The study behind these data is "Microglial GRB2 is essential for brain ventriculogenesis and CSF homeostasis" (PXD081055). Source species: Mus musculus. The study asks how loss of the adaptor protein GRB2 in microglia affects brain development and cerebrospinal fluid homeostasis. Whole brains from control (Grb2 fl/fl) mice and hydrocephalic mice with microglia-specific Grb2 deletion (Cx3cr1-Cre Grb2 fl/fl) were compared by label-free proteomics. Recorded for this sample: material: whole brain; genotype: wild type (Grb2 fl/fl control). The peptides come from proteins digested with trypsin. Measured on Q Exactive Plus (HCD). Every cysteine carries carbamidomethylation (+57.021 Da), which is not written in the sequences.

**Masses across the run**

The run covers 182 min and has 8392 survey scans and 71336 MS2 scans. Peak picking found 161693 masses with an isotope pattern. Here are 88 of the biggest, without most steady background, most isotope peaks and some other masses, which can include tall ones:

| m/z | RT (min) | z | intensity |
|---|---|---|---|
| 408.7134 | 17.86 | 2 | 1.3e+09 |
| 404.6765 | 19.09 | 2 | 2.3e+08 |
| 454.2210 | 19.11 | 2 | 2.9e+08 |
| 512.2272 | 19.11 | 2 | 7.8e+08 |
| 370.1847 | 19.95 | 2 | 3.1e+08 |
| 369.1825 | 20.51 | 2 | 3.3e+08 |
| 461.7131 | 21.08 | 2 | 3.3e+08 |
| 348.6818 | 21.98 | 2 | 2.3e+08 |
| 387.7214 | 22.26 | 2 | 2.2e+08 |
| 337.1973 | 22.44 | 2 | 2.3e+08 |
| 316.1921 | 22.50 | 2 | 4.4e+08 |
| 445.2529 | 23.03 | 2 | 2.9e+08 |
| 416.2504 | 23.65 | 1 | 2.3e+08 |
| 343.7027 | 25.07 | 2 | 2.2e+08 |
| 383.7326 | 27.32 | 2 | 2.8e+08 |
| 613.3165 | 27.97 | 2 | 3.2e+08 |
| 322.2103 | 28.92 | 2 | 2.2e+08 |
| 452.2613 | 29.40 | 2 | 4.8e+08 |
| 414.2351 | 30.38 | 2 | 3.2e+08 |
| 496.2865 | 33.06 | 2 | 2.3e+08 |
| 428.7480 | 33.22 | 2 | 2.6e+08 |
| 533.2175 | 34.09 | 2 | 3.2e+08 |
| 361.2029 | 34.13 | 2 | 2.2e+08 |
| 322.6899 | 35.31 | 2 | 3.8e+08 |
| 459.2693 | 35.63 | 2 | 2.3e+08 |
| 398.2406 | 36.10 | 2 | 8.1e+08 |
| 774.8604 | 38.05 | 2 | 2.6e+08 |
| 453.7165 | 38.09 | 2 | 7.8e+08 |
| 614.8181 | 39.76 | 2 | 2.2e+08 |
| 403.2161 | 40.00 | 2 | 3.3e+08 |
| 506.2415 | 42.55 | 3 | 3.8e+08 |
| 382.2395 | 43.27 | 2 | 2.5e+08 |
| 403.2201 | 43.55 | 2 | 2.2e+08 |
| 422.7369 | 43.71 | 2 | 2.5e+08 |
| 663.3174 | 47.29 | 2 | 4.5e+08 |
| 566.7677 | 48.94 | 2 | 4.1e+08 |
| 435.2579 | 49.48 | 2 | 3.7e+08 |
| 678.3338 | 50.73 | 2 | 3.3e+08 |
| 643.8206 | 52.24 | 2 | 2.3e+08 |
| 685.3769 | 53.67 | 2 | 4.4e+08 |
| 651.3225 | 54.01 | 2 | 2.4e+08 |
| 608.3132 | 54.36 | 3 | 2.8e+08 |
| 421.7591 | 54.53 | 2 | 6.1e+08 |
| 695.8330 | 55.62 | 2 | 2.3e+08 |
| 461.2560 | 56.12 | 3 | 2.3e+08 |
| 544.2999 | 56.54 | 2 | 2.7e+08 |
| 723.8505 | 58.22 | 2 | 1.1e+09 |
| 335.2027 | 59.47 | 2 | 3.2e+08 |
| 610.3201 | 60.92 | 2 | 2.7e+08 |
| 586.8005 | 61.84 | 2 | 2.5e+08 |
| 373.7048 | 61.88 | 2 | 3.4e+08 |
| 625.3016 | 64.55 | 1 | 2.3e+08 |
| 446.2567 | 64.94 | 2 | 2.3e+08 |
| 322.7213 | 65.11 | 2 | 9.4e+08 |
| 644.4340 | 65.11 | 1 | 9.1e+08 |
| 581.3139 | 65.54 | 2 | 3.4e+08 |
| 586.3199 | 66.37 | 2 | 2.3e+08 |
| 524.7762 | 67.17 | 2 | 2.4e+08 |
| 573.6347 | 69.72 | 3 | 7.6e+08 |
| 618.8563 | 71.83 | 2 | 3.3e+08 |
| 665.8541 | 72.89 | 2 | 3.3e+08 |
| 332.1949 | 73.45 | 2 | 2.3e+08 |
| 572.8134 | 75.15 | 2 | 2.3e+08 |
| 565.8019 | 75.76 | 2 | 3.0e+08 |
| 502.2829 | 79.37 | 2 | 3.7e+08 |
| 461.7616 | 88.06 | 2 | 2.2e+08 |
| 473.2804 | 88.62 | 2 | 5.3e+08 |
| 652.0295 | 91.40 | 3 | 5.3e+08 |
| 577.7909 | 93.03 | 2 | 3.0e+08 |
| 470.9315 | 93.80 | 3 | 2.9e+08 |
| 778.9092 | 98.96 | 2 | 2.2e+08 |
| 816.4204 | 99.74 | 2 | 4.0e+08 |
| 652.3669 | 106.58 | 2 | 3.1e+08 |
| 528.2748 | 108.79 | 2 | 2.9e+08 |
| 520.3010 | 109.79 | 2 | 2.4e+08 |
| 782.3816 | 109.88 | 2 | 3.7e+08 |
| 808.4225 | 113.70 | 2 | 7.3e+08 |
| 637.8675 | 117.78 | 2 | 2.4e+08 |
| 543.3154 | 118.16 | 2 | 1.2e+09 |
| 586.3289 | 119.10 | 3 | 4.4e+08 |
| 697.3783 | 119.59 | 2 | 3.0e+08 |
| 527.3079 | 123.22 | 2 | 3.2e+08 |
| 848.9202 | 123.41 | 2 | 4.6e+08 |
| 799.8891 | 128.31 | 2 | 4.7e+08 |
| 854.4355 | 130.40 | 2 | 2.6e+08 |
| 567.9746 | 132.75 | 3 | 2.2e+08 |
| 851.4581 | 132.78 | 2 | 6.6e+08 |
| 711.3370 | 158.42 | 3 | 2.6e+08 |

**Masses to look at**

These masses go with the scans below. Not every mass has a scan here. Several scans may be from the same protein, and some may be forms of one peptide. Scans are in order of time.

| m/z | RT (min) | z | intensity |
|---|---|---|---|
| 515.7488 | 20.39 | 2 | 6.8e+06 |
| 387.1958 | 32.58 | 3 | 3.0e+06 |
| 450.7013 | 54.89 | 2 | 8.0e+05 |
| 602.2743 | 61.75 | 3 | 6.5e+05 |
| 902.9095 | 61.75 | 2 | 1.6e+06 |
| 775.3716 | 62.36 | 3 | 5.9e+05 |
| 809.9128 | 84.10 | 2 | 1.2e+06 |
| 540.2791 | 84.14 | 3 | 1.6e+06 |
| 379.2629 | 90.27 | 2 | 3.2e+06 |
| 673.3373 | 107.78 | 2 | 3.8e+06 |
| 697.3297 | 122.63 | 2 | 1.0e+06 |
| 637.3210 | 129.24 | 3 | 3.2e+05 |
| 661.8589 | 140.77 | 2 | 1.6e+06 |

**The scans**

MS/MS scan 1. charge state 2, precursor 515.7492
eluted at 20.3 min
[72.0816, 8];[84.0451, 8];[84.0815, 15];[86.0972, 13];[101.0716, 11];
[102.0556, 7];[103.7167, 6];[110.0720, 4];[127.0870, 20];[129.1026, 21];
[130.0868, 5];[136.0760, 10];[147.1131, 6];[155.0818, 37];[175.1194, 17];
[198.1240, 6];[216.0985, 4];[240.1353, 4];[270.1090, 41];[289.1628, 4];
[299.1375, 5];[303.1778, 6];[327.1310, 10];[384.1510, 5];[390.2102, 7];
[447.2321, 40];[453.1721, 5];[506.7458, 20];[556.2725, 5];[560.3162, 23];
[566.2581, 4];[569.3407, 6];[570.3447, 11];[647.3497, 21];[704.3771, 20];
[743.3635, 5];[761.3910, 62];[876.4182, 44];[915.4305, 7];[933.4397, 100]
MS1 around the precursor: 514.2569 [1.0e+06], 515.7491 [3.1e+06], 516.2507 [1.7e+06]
What each peak is: 175.1194 -> y1 +R; 303.1778 -> y3 +GA; 390.2102 -> y4 +S; 447.2321 -> y5 +G; 560.3162 -> y6 +L; 647.3497 -> y7 +S; 761.3910 -> y9 +GG; 876.4182 -> y10 +D; 933.4397 -> y11 +G; 155.0818 -> b2 +PG; 270.1090 -> b3 +D; 327.1310 -> b4 +G; 384.1510 -> b5 +G; 915.4305 -> y11-H2O; 453.1721 -> b6-H2O; 566.2581 -> b7-H2O; 127.0870 -> a2; 299.1375 -> a4; 506.7458 -> prec-H2O^2+; 216.0985 -> int. SGA; 86.0972 -> L/I immonium
Peptide: PGDGGSLGSGAR
How sure: high, 99%
Protein: Protein CDV3 (Cdv3, Q4VAA2)

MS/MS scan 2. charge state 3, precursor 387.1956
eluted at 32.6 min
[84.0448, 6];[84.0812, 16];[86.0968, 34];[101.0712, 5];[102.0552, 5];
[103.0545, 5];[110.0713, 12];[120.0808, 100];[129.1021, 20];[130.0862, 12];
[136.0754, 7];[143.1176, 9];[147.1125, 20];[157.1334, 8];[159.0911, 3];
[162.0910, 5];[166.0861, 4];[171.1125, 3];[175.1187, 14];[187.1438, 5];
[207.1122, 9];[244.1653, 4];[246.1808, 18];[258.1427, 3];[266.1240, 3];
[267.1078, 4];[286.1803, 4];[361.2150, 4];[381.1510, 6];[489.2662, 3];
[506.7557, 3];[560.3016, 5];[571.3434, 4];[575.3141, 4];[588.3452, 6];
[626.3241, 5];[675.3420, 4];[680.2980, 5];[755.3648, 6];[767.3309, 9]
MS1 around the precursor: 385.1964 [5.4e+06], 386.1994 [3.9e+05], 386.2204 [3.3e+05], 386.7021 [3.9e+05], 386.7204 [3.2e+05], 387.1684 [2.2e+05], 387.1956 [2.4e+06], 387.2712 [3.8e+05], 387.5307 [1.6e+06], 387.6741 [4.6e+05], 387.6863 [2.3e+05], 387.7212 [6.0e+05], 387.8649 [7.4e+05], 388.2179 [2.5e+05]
What each peak is: 147.1125 -> y1 +K; 246.1808 -> y2 +V; 489.2662 -> y4 +QD; 626.3241 -> y5 +H; 755.3648 -> y6 +E; 506.7557 -> y9^2+ +SGI; 129.1021 -> y1-H2O; 130.0862 -> y1-NH3; 207.1122 -> a2; 143.1176 -> int. GI-CO; 171.1125 -> int. GI; 258.1427 -> int. SGI; 266.1240 -> int. HQ; 267.1078 -> int. EH; 381.1510 -> int. HQD; 84.0448 -> E-H2O immonium; 84.0812 -> K-NH3 immonium; 86.0968 -> L/I immonium; 101.0712 -> Q immonium; 102.0552 -> E immonium; 110.0713 -> H immonium; 120.0808 -> F immonium
Peptide: FSGIEHQDVK
How sure: high, 99%
Protein: RasGAP-activating-like protein 1 (Rasal1, Q9Z268)

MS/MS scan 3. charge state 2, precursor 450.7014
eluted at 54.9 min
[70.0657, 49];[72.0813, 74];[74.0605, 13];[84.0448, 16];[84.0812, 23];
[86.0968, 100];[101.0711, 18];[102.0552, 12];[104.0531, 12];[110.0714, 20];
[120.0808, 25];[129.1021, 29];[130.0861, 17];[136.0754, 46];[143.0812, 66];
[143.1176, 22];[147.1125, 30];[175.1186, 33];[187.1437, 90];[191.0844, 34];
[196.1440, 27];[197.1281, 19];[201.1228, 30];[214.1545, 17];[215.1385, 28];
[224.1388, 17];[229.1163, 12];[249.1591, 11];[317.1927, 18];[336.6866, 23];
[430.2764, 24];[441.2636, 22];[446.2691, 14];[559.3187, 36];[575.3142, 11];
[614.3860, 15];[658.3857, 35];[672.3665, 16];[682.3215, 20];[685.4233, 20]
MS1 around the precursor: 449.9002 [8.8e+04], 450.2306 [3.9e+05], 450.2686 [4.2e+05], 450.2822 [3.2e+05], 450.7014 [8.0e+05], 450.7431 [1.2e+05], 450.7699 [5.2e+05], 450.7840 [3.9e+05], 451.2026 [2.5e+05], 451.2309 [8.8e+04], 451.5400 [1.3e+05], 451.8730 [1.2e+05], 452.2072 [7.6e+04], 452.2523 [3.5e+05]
What each peak is: 147.1125 -> y1 +K; 682.3215 -> y5; 129.1021 -> y1-H2O; 130.0861 -> y1-NH3; 191.0844 -> a2; 84.0448 -> E-H2O immonium; 84.0812 -> K-NH3 immonium; 101.0711 -> Q immonium; 102.0552 -> E immonium; 104.0531 -> M immonium; 120.0808 -> F immonium
Peptide: SMEQFMK
How sure: fairly high, 90%
Protein: RasGAP-activating-like protein 1 (Rasal1, Q9Z268)
Probable second peptide in the scan: QLVEIAAR, charge 2, m/z 450.27; its peaks: 175.1186 -> y1; 317.1927 -> y3; 430.2764 -> y4; 559.3187 -> y5; 658.3857 -> y6

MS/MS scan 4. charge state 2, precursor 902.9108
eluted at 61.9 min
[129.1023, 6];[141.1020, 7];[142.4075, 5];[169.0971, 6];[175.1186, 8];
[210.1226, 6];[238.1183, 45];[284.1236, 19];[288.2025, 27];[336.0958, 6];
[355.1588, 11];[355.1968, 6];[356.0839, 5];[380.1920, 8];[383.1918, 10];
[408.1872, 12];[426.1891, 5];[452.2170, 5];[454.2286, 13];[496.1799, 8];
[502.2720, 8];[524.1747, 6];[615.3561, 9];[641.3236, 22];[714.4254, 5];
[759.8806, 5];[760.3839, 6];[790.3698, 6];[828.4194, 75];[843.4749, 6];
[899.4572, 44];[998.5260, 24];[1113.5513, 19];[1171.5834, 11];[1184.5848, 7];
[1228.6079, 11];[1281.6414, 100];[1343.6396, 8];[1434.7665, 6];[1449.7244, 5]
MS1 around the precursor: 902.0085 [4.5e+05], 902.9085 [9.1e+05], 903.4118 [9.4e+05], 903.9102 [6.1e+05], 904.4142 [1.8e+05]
What each peak is: 175.1186 -> y1 +R; 502.2720 -> y4 +AQQ; 615.3561 -> y5 +L; 714.4254 -> y6 +V; 843.4749 -> y7 +E; 1171.5834 -> y10 +PCA; 1228.6079 -> y11 +G; 1343.6396 -> y12 +D
Peptide: DSSATDGPCAEVLAQQR
How sure: fairly high, 90%
Protein: RasGAP-activating-like protein 1 (Rasal1, Q9Z268)

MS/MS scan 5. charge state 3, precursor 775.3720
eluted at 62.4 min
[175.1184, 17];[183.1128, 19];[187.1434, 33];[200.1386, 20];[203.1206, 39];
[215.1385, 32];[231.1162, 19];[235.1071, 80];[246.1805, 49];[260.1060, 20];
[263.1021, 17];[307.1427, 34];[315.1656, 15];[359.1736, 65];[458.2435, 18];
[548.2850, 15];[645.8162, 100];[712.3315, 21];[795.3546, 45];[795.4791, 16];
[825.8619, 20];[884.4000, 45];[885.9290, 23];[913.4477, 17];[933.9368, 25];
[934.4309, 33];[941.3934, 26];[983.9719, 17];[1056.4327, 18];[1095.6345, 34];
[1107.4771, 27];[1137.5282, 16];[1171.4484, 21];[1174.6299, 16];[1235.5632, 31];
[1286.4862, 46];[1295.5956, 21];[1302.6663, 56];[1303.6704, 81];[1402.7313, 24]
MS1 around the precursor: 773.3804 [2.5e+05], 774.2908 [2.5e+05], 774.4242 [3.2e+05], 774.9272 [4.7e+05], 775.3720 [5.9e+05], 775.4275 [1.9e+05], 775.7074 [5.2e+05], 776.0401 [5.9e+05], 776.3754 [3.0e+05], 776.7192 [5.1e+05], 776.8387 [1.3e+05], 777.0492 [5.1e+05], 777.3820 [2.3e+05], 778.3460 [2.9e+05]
What each peak is: 307.1427 -> y2 +CK; 548.2850 -> y4 +LQ; 913.4477 -> y7 +TTY; 1137.5282 -> y9 +SH; 1295.5956 -> y11 +GT; 712.3315 -> y13^2+ +GA; 884.4000 -> y16^2+ +TQD; 933.9368 -> y17^2+ +V; 231.1162 -> b2 +VM; 359.1736 -> b3 +Q; 458.2435 -> b4 +V; 203.1206 -> a2; 934.4309 -> y17^2+ isotope
Peptide: VMQVVTQDGAGTSHTTYLQCK
How sure: high, 99%
Protein: RasGAP-activating-like protein 1 (Rasal1, Q9Z268)

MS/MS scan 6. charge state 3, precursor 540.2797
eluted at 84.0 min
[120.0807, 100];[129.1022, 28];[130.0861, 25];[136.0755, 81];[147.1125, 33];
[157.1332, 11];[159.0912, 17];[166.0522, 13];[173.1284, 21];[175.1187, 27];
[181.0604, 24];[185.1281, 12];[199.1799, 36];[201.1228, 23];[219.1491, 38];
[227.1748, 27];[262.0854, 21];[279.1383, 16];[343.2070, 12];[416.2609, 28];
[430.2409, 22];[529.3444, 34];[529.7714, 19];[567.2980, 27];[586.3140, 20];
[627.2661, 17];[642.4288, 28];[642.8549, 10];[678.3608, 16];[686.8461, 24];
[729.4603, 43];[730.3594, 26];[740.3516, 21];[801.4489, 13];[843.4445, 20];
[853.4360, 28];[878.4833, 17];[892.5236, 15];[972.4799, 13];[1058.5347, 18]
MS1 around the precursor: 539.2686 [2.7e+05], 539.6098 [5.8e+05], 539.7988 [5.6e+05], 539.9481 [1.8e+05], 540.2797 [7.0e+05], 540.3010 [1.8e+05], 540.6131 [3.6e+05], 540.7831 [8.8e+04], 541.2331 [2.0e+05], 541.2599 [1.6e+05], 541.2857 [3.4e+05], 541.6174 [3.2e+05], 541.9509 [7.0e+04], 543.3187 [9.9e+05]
What each peak is: 147.1125 -> y1 +K; 678.3608 -> y6; 878.4833 -> y8 +SL; 686.8461 -> y12^2+; 129.1022 -> y1-H2O; 130.0861 -> y1-NH3; 219.1491 -> a2; 120.0807 -> F immonium; 159.0912 -> W immonium
Peptide: VFWGNHSLETSTIK
How sure: fairly high, 90%
Protein: RasGAP-activating-like protein 1 (Rasal1, Q9Z268)

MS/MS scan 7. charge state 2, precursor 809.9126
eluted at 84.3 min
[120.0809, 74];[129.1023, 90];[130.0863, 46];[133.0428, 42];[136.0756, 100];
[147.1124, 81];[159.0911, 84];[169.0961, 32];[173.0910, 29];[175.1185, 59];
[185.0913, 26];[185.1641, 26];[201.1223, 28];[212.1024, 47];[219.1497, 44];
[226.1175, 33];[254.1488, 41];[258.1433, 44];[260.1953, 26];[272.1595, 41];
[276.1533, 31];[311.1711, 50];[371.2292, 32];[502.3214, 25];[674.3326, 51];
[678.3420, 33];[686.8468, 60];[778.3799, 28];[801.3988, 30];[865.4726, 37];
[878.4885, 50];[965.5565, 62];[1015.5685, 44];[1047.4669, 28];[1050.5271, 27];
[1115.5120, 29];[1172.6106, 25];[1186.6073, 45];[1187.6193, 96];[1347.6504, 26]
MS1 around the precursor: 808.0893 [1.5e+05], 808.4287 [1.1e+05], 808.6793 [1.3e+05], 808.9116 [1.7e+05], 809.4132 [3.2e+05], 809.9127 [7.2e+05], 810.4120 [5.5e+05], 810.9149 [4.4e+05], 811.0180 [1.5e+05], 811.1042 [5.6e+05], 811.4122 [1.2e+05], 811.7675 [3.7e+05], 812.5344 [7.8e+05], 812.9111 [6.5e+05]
The same neutral mass as scan 6, at another charge and at about the same time. Shared peaks include that scan's y1, y8 and y12^2+.
What each peak is: 147.1124 -> y1 +K; 260.1953 -> y2 +I; 878.4885 -> y8; 1186.6073 -> y11 +GNH; 686.8468 -> y12^2+ +W; 129.1023 -> y1-H2O; 130.0863 -> y1-NH3; 678.3420 -> y12-NH3^2+; 219.1497 -> a2; 801.3988 -> prec-NH3^2+; 120.0809 -> F immonium; 159.0911 -> W immonium
Peptide: VFWGNHSLETSTIK
How sure: fairly high, 90%
Protein: RasGAP-activating-like protein 1 (Rasal1, Q9Z268)

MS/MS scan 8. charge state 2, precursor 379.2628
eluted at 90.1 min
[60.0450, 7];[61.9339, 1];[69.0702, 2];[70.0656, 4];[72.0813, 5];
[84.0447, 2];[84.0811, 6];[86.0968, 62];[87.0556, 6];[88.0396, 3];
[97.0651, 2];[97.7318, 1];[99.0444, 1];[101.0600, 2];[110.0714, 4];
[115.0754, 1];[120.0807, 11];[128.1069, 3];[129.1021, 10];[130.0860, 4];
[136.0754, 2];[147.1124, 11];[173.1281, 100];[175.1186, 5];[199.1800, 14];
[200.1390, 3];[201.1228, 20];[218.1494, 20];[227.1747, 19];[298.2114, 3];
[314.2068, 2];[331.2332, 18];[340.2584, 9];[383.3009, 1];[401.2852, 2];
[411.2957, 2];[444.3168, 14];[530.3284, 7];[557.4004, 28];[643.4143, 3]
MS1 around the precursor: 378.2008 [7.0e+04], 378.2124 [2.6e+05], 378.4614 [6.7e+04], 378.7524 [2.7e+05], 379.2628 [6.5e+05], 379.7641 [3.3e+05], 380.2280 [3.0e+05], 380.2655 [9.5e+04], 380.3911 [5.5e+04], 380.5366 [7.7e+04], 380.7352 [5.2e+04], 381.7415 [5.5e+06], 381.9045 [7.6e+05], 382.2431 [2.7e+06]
What each peak is: 147.1124 -> y1 +K; 218.1494 -> y2 +A; 331.2332 -> y3 +L; 444.3168 -> y4 +L; 557.4004 -> y5 +L; 201.1228 -> b2 +SL; 314.2068 -> b3 +L; 129.1021 -> y1-H2O; 130.0860 -> y1-NH3; 200.1390 -> y2-H2O; 60.0450 -> a1; 173.1281 -> a2; 199.1800 -> int. LL-CO; 227.1747 -> int. LL; 298.2114 -> int. LLA; 340.2584 -> int. LLL; 411.2957 -> int. LLLA; 84.0811 -> K-NH3 immonium; 86.0968 -> L/I immonium
Peptide: SLLLLAK
How sure: high, 98%
Protein: RasGAP-activating-like protein 1 (Rasal1, Q9Z268)

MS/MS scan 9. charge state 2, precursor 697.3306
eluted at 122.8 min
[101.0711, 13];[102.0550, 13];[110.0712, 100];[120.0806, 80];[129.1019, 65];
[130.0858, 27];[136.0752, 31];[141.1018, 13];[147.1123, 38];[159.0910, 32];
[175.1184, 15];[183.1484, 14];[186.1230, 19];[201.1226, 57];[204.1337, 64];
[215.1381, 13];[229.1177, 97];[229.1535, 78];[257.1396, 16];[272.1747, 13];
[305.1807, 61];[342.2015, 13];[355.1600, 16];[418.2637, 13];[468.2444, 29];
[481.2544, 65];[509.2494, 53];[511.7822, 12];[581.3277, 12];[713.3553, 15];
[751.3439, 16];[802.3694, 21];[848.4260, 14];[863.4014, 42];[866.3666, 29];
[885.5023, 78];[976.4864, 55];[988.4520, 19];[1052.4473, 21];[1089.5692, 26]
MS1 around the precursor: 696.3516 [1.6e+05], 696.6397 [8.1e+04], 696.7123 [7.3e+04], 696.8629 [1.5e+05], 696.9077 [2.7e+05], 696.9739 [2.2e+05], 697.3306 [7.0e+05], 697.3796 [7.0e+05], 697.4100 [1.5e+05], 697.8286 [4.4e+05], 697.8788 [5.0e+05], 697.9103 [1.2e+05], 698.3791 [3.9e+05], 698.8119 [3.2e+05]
What each peak is: 147.1123 -> y1 +K; 204.1337 -> y2 +G; 751.3439 -> y6; 866.3666 -> y7 +D; 1052.4473 -> y8 +W; 229.1177 -> b2 +VE; 342.2015 -> b3 +L; 129.1019 -> y1-H2O; 130.0858 -> y1-NH3; 186.1230 -> y2-H2O; 802.3694 -> y7-CH4SO; 988.4520 -> y8-CH4SO; 201.1226 -> a2; 102.0550 -> E immonium; 159.0910 -> W immonium
Peptide: VELWDWDM[+15.9949]VGK
How sure: fairly high, 90%
Protein: RasGAP-activating-like protein 1 (Rasal1, Q9Z268)

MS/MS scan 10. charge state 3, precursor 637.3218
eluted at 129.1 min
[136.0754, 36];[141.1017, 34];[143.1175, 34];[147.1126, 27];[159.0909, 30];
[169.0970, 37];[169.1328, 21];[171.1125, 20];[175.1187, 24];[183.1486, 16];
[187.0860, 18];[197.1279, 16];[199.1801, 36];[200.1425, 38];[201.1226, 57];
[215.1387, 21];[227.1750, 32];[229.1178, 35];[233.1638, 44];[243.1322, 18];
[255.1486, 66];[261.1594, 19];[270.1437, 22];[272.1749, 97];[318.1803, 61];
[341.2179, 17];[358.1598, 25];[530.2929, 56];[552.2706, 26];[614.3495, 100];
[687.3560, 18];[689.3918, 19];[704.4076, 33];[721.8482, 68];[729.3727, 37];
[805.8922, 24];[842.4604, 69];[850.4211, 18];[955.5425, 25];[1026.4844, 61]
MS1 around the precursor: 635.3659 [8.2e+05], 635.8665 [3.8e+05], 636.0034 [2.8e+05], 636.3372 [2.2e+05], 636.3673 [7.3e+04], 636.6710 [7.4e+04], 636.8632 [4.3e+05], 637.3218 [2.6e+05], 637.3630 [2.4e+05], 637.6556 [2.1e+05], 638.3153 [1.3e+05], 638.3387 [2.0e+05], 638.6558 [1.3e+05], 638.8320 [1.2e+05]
What each peak is: 147.1126 -> y1 +K; 530.2929 -> y6; 1026.4844 -> y10; 721.8482 -> y14^2+; 805.8922 -> y16^2+ +PA; 201.1226 -> y2-NH3; 272.1749 -> a2; 270.1437 -> int. PAT; 136.0754 -> Y immonium; 159.0909 -> W immonium
Peptide: WLPAPATFPVYDPASGAK + a sodium ion in place of a proton (+21.982 Da) (site open)
How sure: low, 40%
Other possibilities: another sequence or form - low, 60%
Protein: Succinate-semialdehyde dehydrogenase, mitochondrial (Aldh5a1, Q8BWF0), if the peptide is right

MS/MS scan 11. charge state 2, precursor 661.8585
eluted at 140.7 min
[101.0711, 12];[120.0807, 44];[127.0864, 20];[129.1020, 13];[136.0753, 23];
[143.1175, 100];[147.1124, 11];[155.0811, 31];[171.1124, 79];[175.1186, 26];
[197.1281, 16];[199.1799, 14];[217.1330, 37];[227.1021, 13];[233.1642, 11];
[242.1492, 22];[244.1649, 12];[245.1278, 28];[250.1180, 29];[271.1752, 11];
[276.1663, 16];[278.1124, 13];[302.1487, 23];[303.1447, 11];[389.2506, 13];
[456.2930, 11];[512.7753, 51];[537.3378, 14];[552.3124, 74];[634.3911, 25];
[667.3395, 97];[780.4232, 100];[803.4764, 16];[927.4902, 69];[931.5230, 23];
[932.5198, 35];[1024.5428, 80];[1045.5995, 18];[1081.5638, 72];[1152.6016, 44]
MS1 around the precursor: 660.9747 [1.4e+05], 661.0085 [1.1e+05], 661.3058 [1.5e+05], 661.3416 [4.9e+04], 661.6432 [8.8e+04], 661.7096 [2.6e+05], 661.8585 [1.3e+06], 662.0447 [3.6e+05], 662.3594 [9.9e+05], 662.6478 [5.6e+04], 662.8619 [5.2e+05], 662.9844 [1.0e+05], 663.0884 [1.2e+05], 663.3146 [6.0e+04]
What each peak is: 175.1186 -> y1 +R; 276.1663 -> y2 +T; 389.2506 -> y3 +L; 552.3124 -> y4 +Y; 667.3395 -> y5 +D; 780.4232 -> y6 +L; 927.4902 -> y7 +F; 1024.5428 -> y8 +P; 512.7753 -> y8^2+; 1081.5638 -> y9 +G; 1152.6016 -> y10 +A; 171.1124 -> b2 +GL; 242.1492 -> b3 +A; 143.1175 -> a2; 127.0864 -> int. GP-CO; 155.0811 -> int. GP; 217.1330 -> int. PF-CO; 245.1278 -> int. PF; 302.1487 -> int. GPF; 120.0807 -> F immonium; 136.0753 -> Y immonium
Peptide: GLAGPFLDYLTR
How sure: high, 99%
Protein: RasGAP-activating-like protein 1 (Rasal1, Q9Z268)

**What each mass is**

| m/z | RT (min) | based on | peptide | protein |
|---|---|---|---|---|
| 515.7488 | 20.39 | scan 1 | PGDGGSLGSGAR | Cdv3 |
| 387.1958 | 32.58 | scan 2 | FSGIEHQDVK | Rasal1 |
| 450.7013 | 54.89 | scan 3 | SMEQFMK | Rasal1 |
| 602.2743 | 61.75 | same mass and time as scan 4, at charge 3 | DSSATDGPCAEVLAQQR | Rasal1 |
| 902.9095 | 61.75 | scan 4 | DSSATDGPCAEVLAQQR | Rasal1 |
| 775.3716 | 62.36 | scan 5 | VMQVVTQDGAGTSHTTYLQCK | Rasal1 |
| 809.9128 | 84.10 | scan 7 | VFWGNHSLETSTIK | Rasal1 |
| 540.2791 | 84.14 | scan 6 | VFWGNHSLETSTIK | Rasal1 |
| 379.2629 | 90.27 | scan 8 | SLLLLAK | Rasal1 |
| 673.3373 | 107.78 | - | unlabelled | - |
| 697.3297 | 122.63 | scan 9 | VELWDWDM[+15.9949]VGK | Rasal1 |
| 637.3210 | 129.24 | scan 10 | WLPAPATFPVYDPASGAK + a sodium ion in place of a proton (+21.982 Da) (site open) (only a guess) | Aldh5a1, if the peptide is right |
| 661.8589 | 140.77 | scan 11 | GLAGPFLDYLTR | Rasal1 |

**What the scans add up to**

- Scans 2, 3, 4, 5, 6, 7, 8, 9 and 11: 8 peptides of RasGAP-activating-like protein 1 (Rasal1, Q9Z268). These scans cover residues 160-173, 198-208, 316-327, 349-355, 451-460, 497-503, 635-655 and 759-775 of its 799 residues.